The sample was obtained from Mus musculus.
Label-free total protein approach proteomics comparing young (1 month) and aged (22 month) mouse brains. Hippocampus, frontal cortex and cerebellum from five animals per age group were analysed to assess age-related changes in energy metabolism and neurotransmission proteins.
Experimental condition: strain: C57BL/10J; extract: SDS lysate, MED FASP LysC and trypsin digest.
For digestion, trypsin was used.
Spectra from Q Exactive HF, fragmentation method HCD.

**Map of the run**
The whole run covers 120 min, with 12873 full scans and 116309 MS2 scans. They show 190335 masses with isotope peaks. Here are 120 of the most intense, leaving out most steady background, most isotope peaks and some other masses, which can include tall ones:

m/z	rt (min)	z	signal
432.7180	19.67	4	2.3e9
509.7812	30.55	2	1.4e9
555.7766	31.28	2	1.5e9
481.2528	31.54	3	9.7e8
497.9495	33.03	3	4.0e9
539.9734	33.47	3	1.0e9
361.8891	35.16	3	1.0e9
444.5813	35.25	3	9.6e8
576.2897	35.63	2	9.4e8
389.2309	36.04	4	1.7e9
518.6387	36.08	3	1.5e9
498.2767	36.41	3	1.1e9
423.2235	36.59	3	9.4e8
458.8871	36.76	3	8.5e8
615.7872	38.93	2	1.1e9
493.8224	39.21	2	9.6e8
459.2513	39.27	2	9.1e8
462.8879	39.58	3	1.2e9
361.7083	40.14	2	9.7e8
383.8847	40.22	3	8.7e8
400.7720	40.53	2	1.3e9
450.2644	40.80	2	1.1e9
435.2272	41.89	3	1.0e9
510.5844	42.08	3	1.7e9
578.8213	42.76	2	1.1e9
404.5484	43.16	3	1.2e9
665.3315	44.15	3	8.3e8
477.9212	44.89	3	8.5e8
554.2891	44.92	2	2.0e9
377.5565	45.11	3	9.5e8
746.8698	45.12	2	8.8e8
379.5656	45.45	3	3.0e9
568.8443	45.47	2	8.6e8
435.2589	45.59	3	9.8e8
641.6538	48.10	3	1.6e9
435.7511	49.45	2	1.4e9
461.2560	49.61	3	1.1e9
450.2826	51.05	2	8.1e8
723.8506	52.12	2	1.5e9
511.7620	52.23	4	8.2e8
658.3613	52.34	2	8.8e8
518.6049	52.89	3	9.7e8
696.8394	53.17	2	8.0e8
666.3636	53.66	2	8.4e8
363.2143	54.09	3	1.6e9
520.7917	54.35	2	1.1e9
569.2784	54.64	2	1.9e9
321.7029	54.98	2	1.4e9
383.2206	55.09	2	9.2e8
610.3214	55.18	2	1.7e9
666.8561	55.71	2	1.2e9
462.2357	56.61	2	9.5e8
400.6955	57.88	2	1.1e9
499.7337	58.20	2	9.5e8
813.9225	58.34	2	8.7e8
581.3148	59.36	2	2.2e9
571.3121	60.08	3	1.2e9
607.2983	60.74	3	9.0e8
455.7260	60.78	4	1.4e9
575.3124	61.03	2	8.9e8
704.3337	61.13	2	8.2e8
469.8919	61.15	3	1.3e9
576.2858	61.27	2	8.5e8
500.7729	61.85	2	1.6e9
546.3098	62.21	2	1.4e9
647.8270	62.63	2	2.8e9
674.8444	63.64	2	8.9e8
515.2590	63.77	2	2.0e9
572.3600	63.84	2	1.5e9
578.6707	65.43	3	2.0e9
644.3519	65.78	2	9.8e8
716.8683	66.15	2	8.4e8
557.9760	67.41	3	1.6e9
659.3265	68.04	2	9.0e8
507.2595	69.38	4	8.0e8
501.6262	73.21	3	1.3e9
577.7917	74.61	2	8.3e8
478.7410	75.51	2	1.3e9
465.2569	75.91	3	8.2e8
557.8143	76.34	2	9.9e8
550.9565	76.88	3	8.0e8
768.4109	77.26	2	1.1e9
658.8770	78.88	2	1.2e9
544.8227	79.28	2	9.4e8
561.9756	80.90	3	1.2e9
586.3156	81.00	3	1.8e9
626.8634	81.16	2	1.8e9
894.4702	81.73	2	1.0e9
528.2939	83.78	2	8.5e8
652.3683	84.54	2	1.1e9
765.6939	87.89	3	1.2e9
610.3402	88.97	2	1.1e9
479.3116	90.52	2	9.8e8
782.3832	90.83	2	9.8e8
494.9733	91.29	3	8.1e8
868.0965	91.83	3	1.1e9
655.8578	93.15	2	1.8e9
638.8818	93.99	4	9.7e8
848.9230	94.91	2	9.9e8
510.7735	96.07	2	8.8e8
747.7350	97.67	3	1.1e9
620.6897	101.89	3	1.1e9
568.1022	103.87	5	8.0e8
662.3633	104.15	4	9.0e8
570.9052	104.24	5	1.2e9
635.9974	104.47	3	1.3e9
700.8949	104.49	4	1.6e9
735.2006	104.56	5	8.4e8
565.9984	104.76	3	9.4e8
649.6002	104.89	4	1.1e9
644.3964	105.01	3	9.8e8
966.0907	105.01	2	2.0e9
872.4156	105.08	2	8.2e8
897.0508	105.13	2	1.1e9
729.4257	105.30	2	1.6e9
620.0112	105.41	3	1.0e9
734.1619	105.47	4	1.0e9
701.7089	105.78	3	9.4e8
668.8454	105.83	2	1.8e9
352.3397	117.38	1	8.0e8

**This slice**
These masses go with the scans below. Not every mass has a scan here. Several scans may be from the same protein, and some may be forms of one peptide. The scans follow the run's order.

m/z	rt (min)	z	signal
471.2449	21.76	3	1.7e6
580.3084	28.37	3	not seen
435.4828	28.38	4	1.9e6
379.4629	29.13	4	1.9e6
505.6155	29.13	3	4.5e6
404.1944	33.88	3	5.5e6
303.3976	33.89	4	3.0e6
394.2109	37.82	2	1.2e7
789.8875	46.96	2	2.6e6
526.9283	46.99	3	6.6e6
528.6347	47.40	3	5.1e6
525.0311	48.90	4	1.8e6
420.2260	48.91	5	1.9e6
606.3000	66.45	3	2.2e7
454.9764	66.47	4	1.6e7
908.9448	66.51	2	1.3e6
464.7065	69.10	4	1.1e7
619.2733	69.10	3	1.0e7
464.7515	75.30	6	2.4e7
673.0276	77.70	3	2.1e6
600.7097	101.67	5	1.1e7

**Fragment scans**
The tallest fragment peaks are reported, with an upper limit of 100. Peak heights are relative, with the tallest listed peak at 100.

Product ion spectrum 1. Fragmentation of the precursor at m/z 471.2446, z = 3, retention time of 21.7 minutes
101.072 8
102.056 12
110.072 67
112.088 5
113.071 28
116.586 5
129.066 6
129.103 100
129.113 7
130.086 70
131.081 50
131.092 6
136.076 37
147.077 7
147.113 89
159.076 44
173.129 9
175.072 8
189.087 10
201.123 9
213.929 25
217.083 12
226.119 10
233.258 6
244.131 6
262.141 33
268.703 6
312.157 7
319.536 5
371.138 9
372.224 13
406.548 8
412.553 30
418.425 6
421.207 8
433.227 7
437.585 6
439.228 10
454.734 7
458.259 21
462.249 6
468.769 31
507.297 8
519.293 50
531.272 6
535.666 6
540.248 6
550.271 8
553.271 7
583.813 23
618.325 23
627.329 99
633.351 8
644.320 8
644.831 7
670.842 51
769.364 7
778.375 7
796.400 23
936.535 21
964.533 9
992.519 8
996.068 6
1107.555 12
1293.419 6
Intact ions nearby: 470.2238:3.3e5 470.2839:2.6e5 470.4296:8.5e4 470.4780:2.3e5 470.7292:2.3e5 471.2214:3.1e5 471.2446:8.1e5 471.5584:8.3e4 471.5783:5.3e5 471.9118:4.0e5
Fragment annotation: 147.113 is y1 +K, 262.141 is y2 +D, 458.259 is y4 +PV, 936.535 is y8, 468.769 is y8(2+), 519.293 is y9(2+) +T, 583.813 is y10(2+) +E, 627.329 is y11(2+) +S, 670.842 is y12(2+) +S, 159.076 is b2 +AS, 129.103 is y1-18, 130.086 is y1-17, 244.131 is y2-18, 618.325 is y11-18(2+), 131.081 is a2, 147.077 is SS-28 internal, 175.072 is SS internal, 189.087 is SE-28 internal, 217.083 is SE internal, 226.119 is PQ internal, 312.157 is PVD internal, 101.072 is Imm-Q, 102.056 is Imm-E, 112.088 is Imm-R-17, 129.113 is Imm-R, 131.092 is y1-17 isotope
Assignment: ASSETPRPQPVDK, high
From: RING finger protein 214 (Rnf214, Q8BFU3)

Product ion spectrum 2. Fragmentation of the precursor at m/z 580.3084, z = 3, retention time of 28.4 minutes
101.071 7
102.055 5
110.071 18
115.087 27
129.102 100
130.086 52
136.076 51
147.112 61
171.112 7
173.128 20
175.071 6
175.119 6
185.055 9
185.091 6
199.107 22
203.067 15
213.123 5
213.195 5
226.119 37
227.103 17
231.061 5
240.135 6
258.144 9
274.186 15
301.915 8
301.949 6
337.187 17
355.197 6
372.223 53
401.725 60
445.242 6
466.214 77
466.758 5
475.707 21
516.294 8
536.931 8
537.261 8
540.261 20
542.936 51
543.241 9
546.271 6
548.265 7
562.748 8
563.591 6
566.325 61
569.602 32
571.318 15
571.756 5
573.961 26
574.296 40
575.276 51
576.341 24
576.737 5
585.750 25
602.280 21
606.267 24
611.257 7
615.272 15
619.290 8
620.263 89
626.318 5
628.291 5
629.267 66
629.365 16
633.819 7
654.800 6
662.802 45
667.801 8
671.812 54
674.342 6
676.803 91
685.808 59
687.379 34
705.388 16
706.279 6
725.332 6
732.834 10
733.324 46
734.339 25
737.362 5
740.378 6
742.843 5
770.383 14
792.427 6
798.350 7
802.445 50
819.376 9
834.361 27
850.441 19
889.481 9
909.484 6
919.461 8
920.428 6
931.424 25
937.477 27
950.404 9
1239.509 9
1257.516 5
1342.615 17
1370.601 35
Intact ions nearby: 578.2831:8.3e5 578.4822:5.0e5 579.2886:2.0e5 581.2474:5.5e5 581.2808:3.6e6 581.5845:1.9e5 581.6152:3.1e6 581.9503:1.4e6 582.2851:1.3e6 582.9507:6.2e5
Fragment annotation: 147.112 is y1 +K, 576.341 is y5, 705.388 is y6 +E, 802.445 is y7 +P, 401.725 is y7(2+), 889.481 is y8 +S, 445.242 is y8(2+), 171.112 is b2 +IG, 258.144 is b3 +S, 687.379 is b7, 850.441 is b8 +Y, 937.477 is b9 +S, 129.102 is y1-18, 130.086 is y1-17, 240.135 is b3-18, 919.461 is b9-18, 909.484 is a9, 574.296 is parent-18(3+), 102.055 is Imm-E, 136.076 is Imm-Y
Assignment: IGSRSSVYSPESSVRK, high
From: Inositol hexakisphosphate and diphosphoinositol-pentakisphosphate kinase 1 (Ppip5k1, A2ARP1)

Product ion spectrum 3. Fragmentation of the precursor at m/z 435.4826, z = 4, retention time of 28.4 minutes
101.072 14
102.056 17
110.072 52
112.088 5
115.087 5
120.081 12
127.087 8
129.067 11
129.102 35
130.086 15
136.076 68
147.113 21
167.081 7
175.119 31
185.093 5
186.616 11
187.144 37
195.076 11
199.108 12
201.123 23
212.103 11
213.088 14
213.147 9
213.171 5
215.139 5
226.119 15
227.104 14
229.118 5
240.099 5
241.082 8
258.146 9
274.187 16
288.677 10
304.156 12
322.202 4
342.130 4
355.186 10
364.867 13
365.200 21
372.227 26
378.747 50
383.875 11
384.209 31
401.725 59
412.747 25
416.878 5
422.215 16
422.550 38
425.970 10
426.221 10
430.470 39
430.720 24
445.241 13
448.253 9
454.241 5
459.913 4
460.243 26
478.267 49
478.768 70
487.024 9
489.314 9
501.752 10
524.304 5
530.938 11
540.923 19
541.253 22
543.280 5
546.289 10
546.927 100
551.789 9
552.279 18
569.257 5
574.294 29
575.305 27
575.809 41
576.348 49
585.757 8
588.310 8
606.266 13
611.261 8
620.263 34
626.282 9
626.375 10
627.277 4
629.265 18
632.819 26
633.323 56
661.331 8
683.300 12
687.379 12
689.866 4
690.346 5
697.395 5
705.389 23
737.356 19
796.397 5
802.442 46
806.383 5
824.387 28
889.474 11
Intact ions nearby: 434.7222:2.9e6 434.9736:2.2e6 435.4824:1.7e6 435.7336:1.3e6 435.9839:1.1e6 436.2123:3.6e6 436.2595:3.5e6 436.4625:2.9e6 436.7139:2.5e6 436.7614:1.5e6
The same neutral mass as scan 2, at another charge and at about the same time. The peaks in common include that scan's b7, y1, y5, y6, y7, y7(2+), y8 and y8(2+).
Fragment annotation: 147.113 is y1 +K, 489.314 is y4 +SVR, 576.348 is y5 +S, 288.677 is y5(2+), 705.389 is y6 +E, 802.442 is y7 +P, 401.725 is y7(2+), 889.474 is y8 +S, 445.241 is y8(2+), 258.146 is b3 +IGS, 588.310 is b6 +RSS, 687.379 is b7 +V, 129.102 is y1-18, 130.086 is y1-17, 102.056 is Imm-E, 112.088 is Imm-R-17, 136.076 is Imm-Y
Assignment: IGSRSSVYSPESSVRK, high
From: Inositol hexakisphosphate and diphosphoinositol-pentakisphosphate kinase 1 (Ppip5k1, A2ARP1)

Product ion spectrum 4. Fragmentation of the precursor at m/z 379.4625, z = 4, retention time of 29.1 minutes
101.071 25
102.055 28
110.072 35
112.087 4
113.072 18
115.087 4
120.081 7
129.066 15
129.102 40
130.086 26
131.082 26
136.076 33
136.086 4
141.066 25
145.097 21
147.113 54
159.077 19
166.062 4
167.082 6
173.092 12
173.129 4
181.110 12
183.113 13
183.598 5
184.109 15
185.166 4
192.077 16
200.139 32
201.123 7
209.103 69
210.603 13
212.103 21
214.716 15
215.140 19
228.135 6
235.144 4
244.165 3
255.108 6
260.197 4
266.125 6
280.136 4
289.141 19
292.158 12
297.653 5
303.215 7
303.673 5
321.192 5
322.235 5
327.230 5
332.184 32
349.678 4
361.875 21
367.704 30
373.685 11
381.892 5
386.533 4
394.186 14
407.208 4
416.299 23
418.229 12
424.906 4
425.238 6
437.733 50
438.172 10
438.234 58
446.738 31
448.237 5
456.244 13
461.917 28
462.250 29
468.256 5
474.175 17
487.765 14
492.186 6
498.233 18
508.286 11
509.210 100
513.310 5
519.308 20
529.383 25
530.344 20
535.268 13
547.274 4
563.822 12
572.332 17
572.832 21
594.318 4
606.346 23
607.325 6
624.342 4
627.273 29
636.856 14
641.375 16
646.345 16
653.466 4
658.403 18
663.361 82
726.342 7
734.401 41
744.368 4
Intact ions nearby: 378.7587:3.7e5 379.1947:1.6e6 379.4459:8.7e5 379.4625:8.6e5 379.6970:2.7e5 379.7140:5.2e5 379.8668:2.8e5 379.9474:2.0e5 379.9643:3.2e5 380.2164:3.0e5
Fragment annotation: 147.113 is y1 +K, 303.215 is y2 +R, 416.299 is y3 +L, 530.344 is y4 +N, 658.403 is y5 +Q, 572.332 is y9(2+), 381.892 is y9(3+), 636.856 is y10(2+) +E, 424.906 is y10(3+), 129.102 is y1-18, 130.086 is y1-17, 200.139 is y3-17(2+), 513.310 is y4-17, 641.375 is y5-17, 321.192 is y5-17(2+), 563.822 is y9-17(2+), 215.140 is a2, 101.071 is Imm-Q, 102.055 is Imm-E, 112.087 is Imm-R-17, 425.238 is y10(3+) isotope, 572.832 is y9(2+) isotope
Assignment: LEETREVQNLRK, fairly high
From: Splicing factor C9orf78 homolog (Q3TQI7)
Likely interfering peptide: AHGQDLGTAGSCLRK, 4+, precursor 379.19. Ions: 209.103 is b2, 266.125 is b3, 394.186 is b4, 509.210 is b5, 519.308 is y4, 663.361 is y6, 734.401 is y7

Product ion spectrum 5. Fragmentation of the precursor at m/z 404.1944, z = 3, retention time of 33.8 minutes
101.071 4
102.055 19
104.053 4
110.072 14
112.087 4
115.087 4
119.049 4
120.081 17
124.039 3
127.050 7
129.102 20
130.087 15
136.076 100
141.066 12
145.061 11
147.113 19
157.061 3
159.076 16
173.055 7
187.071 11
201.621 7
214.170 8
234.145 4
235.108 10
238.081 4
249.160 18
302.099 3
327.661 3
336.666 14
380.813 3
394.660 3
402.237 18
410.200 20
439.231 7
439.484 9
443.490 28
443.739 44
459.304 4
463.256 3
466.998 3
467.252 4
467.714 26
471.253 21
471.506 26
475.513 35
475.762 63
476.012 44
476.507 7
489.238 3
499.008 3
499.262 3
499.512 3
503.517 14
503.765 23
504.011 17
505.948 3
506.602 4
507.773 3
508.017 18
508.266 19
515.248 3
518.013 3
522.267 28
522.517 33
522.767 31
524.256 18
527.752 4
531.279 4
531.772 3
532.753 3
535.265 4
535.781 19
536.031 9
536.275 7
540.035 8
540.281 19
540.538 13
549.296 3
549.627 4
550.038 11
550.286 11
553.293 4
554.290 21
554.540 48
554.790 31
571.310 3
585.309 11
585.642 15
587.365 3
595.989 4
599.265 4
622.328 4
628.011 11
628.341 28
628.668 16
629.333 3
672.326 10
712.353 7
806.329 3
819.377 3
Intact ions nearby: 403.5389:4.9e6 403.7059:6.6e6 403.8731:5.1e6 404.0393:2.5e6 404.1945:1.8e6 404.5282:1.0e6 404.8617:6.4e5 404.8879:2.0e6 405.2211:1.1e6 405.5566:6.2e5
Fragment annotation: 147.113 is y1 +K, 535.265 is y4 +RCE, 672.326 is y5 +H, 336.666 is y5(2+), 410.200 is y6(2+) +F, 467.714 is y7(2+) +D, 524.256 is y8(2+) +L, 129.102 is y1-18, 130.087 is y1-17, 327.661 is y5-18(2+), 515.248 is y8-18(2+), 249.160 is a2, 102.055 is Imm-E, 110.072 is Imm-H, 112.087 is Imm-R-17, 120.081 is Imm-F, 136.076 is Imm-Y
Assignment: YLDFHRCEK, fairly high
From: Cytochrome c oxidase subunit 6B1 (Cox6b1, P56391)

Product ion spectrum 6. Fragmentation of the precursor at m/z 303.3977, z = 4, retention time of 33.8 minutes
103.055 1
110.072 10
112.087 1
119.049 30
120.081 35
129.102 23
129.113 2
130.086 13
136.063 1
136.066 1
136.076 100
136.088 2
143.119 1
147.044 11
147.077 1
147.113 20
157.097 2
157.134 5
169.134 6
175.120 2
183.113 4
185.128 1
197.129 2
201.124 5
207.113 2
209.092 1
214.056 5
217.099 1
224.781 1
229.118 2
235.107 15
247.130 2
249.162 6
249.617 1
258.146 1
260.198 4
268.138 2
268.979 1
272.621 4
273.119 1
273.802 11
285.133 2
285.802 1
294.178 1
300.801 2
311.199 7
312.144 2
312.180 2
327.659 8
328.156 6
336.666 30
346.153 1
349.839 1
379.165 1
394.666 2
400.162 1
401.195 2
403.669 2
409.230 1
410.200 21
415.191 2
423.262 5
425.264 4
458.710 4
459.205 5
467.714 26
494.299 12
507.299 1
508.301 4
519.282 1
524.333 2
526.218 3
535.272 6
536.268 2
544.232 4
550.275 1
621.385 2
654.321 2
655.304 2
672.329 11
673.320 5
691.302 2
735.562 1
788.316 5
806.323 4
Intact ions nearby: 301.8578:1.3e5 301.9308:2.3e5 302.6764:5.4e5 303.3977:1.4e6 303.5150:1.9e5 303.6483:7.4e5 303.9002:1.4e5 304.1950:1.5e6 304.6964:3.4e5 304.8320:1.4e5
Same neutral mass as scan 5, at another charge and at about the same time. Shared peaks include scan 5's y1, y4, y5, y5(2+), y6(2+) and y7(2+).
Fragment annotation: 147.113 is y1 +K, 379.165 is y3 +CE, 535.272 is y4 +R, 268.138 is y4(2+), 672.329 is y5 +H, 336.666 is y5(2+), 224.781 is y5(3+), 410.200 is y6(2+) +F, 273.802 is y6(3+), 467.714 is y7(2+) +D, 312.144 is y7(3+), 349.839 is y8(3+) +L, 129.102 is y1-18, 130.086 is y1-17, 258.146 is y2-18, 654.321 is y5-18, 655.304 is y5-17, 327.659 is y5-18(2+), 328.156 is y5-17(2+), 401.195 is y6-18(2+), 458.710 is y7-18(2+), 459.205 is b7-18(2+), 249.162 is a2, 201.124 is LD-28 internal, 229.118 is LD internal, 285.133 is FH internal, 400.162 is DFH internal, 526.218 is HRCE internal, 110.072 is Imm-H, 112.087 is Imm-R-17, 120.081 is Imm-F, 129.113 is Imm-R, 136.076 is Imm-Y
Assignment: YLDFHRCEK, high
From: Cytochrome c oxidase subunit 6B1 (Cox6b1, P56391)

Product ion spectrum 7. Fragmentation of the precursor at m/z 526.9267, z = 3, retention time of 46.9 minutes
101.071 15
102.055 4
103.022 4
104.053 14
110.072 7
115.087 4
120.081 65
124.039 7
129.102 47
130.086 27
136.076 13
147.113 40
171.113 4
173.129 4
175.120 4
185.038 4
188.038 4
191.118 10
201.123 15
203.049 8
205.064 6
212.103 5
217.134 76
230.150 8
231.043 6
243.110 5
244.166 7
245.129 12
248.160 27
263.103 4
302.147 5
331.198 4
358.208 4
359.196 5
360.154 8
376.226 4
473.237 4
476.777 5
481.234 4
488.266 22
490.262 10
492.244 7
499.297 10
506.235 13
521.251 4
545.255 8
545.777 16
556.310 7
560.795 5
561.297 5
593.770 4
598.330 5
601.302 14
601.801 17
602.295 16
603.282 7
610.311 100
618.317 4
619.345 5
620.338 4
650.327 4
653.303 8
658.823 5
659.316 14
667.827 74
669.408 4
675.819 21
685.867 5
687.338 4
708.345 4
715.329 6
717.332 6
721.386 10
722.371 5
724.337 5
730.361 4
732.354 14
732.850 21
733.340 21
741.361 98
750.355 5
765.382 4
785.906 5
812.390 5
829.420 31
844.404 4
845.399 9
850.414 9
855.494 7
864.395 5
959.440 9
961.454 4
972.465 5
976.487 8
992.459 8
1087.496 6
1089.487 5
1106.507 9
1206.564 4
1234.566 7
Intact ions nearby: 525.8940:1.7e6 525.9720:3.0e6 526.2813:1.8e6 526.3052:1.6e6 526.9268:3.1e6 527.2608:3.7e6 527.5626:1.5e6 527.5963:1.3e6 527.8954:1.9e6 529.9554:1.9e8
Fragment annotation: 147.113 is y1 +K, 248.160 is y2 +T, 376.226 is y3 +Q, 490.262 is y4 +N, 618.317 is y5 +Q, 732.354 is y6 +N, 829.420 is y7 +P, 976.487 is y8 +F, 610.311 is y10(2+) +SR, 667.827 is y11(2+) +D, 741.361 is y12(2+) +F, 245.129 is b2 +PF, 360.154 is b3 +D, 603.282 is b5 +SR, 302.147 is b5(2+), 750.355 is b6 +F, 961.454 is b8 +PN, 481.234 is b8(2+), 545.255 is b9(2+) +Q, 129.102 is y1-18, 130.086 is y1-17, 230.150 is y2-18, 358.208 is y3-18, 359.196 is y3-17, 473.237 is y4-17, 601.302 is y5-17, 715.329 is y6-17, 812.390 is y7-17, 601.801 is y10-17(2+), 658.823 is y11-18(2+), 659.316 is y11-17(2+), 732.850 is y12-17(2+), 733.340 is b6-17, 593.770 is b10-17(2+), 217.134 is a2, 521.251 is parent-17(3+), 212.103 is PN internal, 243.110 is NQ internal, 263.103 is FD internal, 506.235 is FDSR internal, 101.071 is Imm-Q, 120.081 is Imm-F
Assignment: PFDSRFPNQNQTK, high
From: Cytochrome c oxidase subunit 6B1 (Cox6b1, P56391)

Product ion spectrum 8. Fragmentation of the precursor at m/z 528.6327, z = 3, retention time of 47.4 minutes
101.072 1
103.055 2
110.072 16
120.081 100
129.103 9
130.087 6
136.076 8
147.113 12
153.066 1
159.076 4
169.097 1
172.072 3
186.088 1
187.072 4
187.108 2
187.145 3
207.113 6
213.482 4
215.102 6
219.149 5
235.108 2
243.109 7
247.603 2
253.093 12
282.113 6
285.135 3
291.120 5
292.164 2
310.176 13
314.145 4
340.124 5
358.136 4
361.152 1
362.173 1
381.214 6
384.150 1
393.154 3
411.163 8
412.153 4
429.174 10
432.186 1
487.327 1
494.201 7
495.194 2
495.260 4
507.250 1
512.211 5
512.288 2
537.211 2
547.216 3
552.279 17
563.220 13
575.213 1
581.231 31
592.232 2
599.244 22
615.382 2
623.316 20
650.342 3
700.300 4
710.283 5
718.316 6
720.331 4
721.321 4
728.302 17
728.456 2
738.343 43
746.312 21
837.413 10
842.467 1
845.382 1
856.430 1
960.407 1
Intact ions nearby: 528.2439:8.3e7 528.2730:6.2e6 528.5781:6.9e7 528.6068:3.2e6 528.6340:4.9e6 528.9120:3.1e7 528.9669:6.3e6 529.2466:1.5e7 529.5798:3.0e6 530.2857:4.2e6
Fragment annotation: 147.113 is y1 +K, 487.327 is y4 +VQL, 615.382 is y5 +Q, 728.456 is y6 +L, 207.113 is b3(2+) +QRQ, 512.288 is b4 +V, 856.430 is b7 +ESQ, 129.103 is y1-18, 130.087 is y1-17, 495.260 is b4-17, 623.316 is b5-18, 101.072 is a1
Assignment: QRQVESQLQVQLK, fairly high
From: RING finger protein 214 (Rnf214, Q8BFU3)

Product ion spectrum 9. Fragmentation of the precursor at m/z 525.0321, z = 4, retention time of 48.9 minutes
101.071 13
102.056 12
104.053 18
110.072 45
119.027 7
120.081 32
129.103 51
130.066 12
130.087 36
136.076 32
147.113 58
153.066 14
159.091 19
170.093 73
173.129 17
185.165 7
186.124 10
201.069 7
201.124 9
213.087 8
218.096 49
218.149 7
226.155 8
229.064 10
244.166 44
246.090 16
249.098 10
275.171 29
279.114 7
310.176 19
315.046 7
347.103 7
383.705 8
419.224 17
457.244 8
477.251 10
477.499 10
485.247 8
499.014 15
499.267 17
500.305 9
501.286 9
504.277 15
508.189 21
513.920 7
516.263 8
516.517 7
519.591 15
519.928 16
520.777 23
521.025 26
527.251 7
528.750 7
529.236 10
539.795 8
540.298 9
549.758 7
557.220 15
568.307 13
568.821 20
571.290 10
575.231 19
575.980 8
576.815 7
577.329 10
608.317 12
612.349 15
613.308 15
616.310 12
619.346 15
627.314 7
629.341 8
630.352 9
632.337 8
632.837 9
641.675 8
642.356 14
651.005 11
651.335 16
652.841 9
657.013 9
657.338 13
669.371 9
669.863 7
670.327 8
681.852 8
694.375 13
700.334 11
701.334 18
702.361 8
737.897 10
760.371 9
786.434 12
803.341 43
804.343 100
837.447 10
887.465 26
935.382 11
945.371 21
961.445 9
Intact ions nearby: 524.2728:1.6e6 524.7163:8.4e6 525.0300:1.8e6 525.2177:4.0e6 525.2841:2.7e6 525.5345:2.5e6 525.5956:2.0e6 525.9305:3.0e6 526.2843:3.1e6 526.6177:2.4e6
Fragment annotation: 147.113 is y1 +K, 218.149 is y2 +A, 275.171 is y3 +G, 500.305 is y9(2+), 568.821 is y10(2+) +H, 612.349 is y11(2+) +S, 669.371 is y12(2+) +N, 485.247 is b4, 613.308 is b5 +Q, 760.371 is b6 +F, 961.445 is b8 +NS, 549.758 is b9(2+) +H, 670.327 is b11(2+) +IQ, 608.317 is b15(3+), 627.314 is b16(3+) +G, 651.005 is b17(3+) +A, 129.103 is y1-18, 130.087 is y1-17, 201.124 is y2-17, 186.124 is a2, 520.777 is parent-17(4+), 499.267 is VRDQ internal, 101.071 is Imm-Q, 110.072 is Imm-H, 120.081 is Imm-F, 521.025 is parent-17(4+) isotope, 651.335 is b17(3+) isotope
Assignment: NVRDQFNSHIQLVRN[Deamidated]GAK, fairly high
From: RING finger protein 214 (Rnf214, Q8BFU3)

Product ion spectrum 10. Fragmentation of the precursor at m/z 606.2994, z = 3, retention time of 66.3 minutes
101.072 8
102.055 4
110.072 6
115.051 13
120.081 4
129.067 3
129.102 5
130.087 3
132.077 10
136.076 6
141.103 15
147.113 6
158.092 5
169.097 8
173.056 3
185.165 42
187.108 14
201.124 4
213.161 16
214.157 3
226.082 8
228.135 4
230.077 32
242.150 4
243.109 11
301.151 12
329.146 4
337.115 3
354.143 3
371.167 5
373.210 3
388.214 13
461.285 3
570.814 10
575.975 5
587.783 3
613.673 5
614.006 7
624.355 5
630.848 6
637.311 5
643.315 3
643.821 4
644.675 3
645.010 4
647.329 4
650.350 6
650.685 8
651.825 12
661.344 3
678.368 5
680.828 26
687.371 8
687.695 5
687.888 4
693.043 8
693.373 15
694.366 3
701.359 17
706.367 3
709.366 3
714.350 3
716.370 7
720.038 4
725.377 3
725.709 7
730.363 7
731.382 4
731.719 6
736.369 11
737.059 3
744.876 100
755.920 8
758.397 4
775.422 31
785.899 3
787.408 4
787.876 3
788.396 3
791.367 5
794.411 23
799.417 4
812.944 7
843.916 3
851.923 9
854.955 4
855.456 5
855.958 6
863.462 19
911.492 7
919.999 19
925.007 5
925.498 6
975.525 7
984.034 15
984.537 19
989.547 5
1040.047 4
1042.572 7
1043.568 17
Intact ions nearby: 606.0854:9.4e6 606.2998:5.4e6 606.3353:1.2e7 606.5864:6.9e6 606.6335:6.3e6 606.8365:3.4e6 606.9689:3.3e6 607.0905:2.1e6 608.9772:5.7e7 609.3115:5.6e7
Fragment annotation: 147.113 is y1 +K, 651.825 is y9(2+), 701.359 is y10(2+) +V, 744.876 is y11(2+) +S, 794.411 is y12(2+) +V, 851.923 is y13(2+) +D, 115.051 is b2 +GG, 230.077 is b3 +D, 329.146 is b4 +V, 129.102 is y1-18, 130.087 is y1-17, 643.315 is y9-17(2+), 736.369 is y11-17(2+), 785.899 is y12-17(2+), 301.151 is a4, 102.055 is Imm-E, 136.076 is Imm-Y, 643.821 is y9-17(2+) isotope
Assignment: GGDVSVCEWYRRVYK, fairly high
From: Cytochrome c oxidase subunit 6B1 (Cox6b1, P56391)

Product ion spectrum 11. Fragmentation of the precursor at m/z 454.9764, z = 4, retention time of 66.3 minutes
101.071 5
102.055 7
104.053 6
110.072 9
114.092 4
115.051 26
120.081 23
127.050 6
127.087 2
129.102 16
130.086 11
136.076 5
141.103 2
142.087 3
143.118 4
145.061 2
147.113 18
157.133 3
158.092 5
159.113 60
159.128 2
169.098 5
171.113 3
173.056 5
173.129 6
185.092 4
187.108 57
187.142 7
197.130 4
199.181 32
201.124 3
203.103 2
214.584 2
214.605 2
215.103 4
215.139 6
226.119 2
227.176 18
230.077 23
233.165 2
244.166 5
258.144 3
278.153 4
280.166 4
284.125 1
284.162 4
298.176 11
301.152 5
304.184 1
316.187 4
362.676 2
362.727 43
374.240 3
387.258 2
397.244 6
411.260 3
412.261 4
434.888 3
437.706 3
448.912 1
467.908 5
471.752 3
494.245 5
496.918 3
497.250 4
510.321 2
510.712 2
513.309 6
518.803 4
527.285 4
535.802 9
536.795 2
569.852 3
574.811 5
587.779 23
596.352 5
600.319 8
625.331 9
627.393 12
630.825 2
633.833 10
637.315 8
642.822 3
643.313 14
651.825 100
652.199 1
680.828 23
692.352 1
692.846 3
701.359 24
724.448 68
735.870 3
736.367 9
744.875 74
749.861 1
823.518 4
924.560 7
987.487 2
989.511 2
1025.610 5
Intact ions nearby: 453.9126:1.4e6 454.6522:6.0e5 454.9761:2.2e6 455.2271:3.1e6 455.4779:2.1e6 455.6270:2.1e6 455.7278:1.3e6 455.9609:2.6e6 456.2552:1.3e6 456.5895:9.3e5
Same neutral mass as scan 10, in a different charge state and at about the same time. Shared peaks include that scan's b2, b3, y1, y9(2+), y10(2+) and y11(2+).
Fragment annotation: 147.113 is y1 +K, 535.802 is y7(2+), 600.319 is y8(2+) +E, 651.825 is y9(2+) +C, 434.888 is y9(3+), 701.359 is y10(2+) +V, 467.908 is y10(3+), 744.875 is y11(2+) +S, 496.918 is y11(3+), 115.051 is b2 +GG, 230.077 is b3 +D, 129.102 is y1-18, 130.086 is y1-17, 527.285 is y7-17(2+), 642.822 is y9-18(2+), 643.313 is y9-17(2+), 692.352 is y10-18(2+), 692.846 is y10-17(2+), 735.870 is y11-18(2+), 736.367 is y11-17(2+), 102.055 is Imm-E, 136.076 is Imm-Y, 497.250 is y11(3+) isotope
Assignment: GGDVSVCEWYRRVYK, high
From: Cytochrome c oxidase subunit 6B1 (Cox6b1, P56391)
Likely interfering peptide: ILITTVPPNLRK, 3+, precursor 455.63. Ions: 227.176 is b2, 627.393 is y5, 724.448 is y6, 823.518 is y7, 924.560 is y8, 1025.610 is y9

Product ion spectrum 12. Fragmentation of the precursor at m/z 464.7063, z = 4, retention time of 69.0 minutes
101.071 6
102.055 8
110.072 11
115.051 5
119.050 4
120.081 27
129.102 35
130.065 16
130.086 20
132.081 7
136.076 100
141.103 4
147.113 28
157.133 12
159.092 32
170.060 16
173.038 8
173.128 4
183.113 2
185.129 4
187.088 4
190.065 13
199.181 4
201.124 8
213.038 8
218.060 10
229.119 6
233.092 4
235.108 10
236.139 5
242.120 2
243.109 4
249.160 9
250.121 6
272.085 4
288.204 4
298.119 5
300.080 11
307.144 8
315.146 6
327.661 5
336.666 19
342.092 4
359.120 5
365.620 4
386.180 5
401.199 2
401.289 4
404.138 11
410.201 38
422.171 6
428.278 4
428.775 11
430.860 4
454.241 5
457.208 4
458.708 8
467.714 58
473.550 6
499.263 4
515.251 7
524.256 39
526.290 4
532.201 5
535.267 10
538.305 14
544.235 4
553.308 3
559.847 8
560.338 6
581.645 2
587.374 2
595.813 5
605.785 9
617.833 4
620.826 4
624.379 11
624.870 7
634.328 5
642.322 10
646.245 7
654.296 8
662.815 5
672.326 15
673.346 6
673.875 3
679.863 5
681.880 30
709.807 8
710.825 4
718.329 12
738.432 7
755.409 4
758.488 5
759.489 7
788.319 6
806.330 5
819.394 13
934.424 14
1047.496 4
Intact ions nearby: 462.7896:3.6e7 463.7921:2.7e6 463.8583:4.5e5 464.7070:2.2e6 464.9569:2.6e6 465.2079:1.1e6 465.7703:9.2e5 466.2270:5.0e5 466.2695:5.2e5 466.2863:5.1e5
Against scan 6, this peptide measures about 645.23 Da heavier. Recurring here: scan 6's y1, y4, y5, y5(2+), y6(2+) and y7(2+).
Fragment annotation: 147.113 is y1 +K, 535.267 is y4 +RCE, 672.326 is y5 +H, 336.666 is y5(2+), 819.394 is y6 +F, 410.201 is y6(2+), 934.424 is y7 +D, 467.714 is y7(2+), 1047.496 is y8 +L, 524.256 is y8(2+), 605.785 is y9(2+) +Y, 662.815 is y10(2+) +N, 218.060 is b2 +NC, 404.138 is b3 +W, 532.201 is b4 +Q, 646.245 is b5 +N, 129.102 is y1-18, 130.086 is y1-17, 327.661 is y5-18(2+), 401.199 is y6-18(2+), 458.708 is y7-18(2+), 515.251 is y8-18(2+), 654.296 is y10-17(2+), 718.329 is y11-17(2+), 190.065 is a2, 201.124 is LD-28 internal, 229.119 is LD internal, 243.109 is QN internal, 315.146 is WQ internal, 101.071 is Imm-Q, 102.055 is Imm-E, 110.072 is Imm-H, 120.081 is Imm-F, 136.076 is Imm-Y, 159.092 is Imm-W
Assignment: NCWQNYLDFHRCEK, high
From: Cytochrome c oxidase subunit 6B1 (Cox6b1, P56391)

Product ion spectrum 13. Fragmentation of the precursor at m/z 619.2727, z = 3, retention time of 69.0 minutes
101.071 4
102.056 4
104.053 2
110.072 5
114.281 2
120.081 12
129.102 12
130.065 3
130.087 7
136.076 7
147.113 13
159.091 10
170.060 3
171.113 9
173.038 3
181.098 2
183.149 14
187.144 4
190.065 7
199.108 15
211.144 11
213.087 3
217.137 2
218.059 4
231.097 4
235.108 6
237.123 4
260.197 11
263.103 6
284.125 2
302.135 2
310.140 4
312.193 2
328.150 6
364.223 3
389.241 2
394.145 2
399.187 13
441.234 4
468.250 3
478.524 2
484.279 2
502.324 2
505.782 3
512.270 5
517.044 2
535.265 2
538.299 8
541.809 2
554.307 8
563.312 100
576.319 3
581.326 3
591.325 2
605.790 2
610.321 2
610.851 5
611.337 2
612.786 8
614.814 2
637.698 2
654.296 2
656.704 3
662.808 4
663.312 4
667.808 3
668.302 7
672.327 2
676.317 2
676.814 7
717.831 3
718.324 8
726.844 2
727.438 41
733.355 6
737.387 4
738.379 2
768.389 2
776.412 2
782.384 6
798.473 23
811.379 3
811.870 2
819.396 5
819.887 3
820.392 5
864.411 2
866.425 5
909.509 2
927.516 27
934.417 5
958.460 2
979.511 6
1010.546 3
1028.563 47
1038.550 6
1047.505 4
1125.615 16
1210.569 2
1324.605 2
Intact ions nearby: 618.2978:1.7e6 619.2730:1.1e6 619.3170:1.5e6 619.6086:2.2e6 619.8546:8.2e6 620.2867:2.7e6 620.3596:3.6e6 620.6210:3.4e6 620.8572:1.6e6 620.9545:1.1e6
Same neutral mass as scan 12, in a different charge state and at about the same time. The peaks in common include scan 12's y1, y4, y5, y6, y7, y8, y9(2+) and y10(2+).
Fragment annotation: 147.113 is y1 +K, 535.265 is y4 +RCE, 672.327 is y5 +H, 819.396 is y6 +F, 934.417 is y7 +D, 1047.505 is y8 +L, 1210.569 is y9 +Y, 605.790 is y9(2+), 1324.605 is y10 +N, 662.808 is y10(2+), 726.844 is y11(2+) +Q, 819.887 is y12(2+) +W, 218.059 is b2 +NC, 129.102 is y1-18, 130.087 is y1-17, 130.065 is y2-17(2+), 328.150 is y5-17(2+), 654.296 is y10-17(2+), 717.831 is y11-18(2+), 718.324 is y11-17(2+), 811.379 is y12-17(2+), 190.065 is a2, 101.071 is Imm-Q, 102.056 is Imm-E, 110.072 is Imm-H, 120.081 is Imm-F, 136.076 is Imm-Y, 159.091 is Imm-W, 663.312 is y10(2+) isotope, 820.392 is y12(2+) isotope
Assignment: NCWQNYLDFHRCEK, high
From: Cytochrome c oxidase subunit 6B1 (Cox6b1, P56391)

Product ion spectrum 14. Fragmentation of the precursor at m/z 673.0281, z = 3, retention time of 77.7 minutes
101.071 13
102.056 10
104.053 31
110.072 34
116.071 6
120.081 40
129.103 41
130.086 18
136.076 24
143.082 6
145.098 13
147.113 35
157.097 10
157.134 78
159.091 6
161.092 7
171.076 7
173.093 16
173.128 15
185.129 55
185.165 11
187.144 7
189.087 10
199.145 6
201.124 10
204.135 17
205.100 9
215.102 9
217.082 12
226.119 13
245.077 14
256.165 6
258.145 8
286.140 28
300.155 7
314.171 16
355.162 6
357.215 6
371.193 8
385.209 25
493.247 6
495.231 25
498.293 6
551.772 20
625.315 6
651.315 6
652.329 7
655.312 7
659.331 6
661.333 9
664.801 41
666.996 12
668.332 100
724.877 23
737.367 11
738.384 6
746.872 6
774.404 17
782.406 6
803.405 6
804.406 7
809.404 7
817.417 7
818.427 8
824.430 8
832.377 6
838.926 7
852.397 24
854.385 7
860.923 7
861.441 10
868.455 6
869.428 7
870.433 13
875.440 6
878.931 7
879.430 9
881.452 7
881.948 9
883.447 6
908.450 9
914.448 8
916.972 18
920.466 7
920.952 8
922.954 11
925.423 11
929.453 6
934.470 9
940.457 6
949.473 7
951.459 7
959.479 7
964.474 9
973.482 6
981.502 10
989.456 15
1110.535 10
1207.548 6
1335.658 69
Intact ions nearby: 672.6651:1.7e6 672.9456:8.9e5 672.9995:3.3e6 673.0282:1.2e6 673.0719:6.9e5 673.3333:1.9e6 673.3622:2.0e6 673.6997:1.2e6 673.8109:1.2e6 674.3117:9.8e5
Fragment annotation: 147.113 is y1 +K, 981.502 is y8, 1110.535 is y9 +E, 1335.658 is y11 +PQ, 668.332 is y11(2+), 724.877 is y12(2+) +I, 774.404 is y13(2+) +V, 881.452 is y15(2+) +DV, 916.972 is y16(2+) +A, 185.129 is b2 +AL, 256.165 is b3 +A, 371.193 is b4 +D, 129.103 is y1-18, 130.086 is y1-17, 258.145 is y2-18, 964.474 is y8-17, 659.331 is y11-18(2+), 157.134 is a2, 286.140 is ADV internal, 300.155 is LAD internal, 314.171 is DVV internal, 355.162 is PQE internal, 385.209 is ADVV internal, 101.071 is Imm-Q, 102.056 is Imm-E, 136.076 is Imm-Y, 881.948 is y15(2+) isotope
Assignment: ALADVVIPQEYGISREEK, high
From: Inositol hexakisphosphate and diphosphoinositol-pentakisphosphate kinase 1 (Ppip5k1, A2ARP1)
Likely interfering peptide: EDLHDMLASMGK, 2+, precursor 673.81. Ions: 204.135 is y2, 245.077 is b2, 493.247 is y5, 737.367 is y7, 852.397 is y8, 989.456 is y9

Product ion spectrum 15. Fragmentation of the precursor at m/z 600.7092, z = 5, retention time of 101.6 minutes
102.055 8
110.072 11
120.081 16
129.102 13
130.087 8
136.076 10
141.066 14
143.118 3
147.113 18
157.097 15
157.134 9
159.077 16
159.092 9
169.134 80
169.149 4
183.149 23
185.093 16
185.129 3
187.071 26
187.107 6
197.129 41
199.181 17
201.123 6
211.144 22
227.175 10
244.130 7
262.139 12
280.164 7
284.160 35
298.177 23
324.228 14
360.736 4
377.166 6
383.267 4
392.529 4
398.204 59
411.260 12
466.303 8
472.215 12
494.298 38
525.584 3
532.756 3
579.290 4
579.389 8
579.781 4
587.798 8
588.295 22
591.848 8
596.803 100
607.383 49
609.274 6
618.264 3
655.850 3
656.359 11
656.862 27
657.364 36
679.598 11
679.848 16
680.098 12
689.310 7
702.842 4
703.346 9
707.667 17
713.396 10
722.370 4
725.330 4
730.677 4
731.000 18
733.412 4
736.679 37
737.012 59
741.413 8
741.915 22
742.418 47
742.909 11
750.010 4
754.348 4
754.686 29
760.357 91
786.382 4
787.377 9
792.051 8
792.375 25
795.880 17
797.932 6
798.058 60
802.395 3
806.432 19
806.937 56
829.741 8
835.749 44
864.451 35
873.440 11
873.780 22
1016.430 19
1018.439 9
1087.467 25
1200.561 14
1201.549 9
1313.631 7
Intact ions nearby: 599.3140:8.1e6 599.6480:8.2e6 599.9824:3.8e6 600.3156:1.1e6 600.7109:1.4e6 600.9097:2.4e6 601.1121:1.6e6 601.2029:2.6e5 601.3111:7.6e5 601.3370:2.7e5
Fragment annotation: none
Assignment: no reliable match

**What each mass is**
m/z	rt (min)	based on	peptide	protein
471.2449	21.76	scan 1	ASSETPRPQPVDK	Rnf214
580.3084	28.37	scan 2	IGSRSSVYSPESSVRK	Ppip5k1
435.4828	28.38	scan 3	IGSRSSVYSPESSVRK	Ppip5k1
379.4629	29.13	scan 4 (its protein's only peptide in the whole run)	LEETREVQNLRK	Splicing factor C9orf78 homolog (Q3TQI7) (rests on one peptide)
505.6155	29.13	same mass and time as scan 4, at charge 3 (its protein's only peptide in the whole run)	LEETREVQNLRK	Splicing factor C9orf78 homolog (Q3TQI7) (rests on one peptide)
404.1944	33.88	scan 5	YLDFHRCEK	Cox6b1
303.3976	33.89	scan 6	YLDFHRCEK	Cox6b1
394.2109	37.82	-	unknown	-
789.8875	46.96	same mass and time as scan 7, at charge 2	PFDSRFPNQNQTK	Cox6b1
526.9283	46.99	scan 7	PFDSRFPNQNQTK	Cox6b1
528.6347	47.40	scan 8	QRQVESQLQVQLK	Rnf214
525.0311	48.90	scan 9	NVRDQFNSHIQLVRN[Deamidated]GAK	Rnf214
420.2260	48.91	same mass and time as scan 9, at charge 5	NVRDQFNSHIQLVRN[Deamidated]GAK	Rnf214
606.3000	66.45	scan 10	GGDVSVCEWYRRVYK	Cox6b1
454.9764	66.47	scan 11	GGDVSVCEWYRRVYK	Cox6b1
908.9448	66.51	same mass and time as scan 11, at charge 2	GGDVSVCEWYRRVYK	Cox6b1
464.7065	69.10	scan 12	NCWQNYLDFHRCEK	Cox6b1
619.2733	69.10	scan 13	NCWQNYLDFHRCEK	Cox6b1
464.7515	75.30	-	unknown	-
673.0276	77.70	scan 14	ALADVVIPQEYGISREEK	Ppip5k1
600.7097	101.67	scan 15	unknown	-

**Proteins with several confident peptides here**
- Scans 1, 8 and 9: 3 peptides of RING finger protein 214 (Rnf214, Q8BFU3). These scans cover residues 247-259, 410-427 and 542-554 of its 668 residues.
- Scans 2, 3 and 14: 2 peptides of Inositol hexakisphosphate and diphosphoinositol-pentakisphosphate kinase 1 (Ppip5k1, A2ARP1). These scans cover residues 226-241 and 766-783 of its 1436 residues.
- Scans 5, 6, 7, 10, 11, 12 and 13: 4 peptides of Cytochrome c oxidase subunit 6B1 (Cox6b1, P56391). These scans cover residues 16-42 and 48-62 of its 86 residues.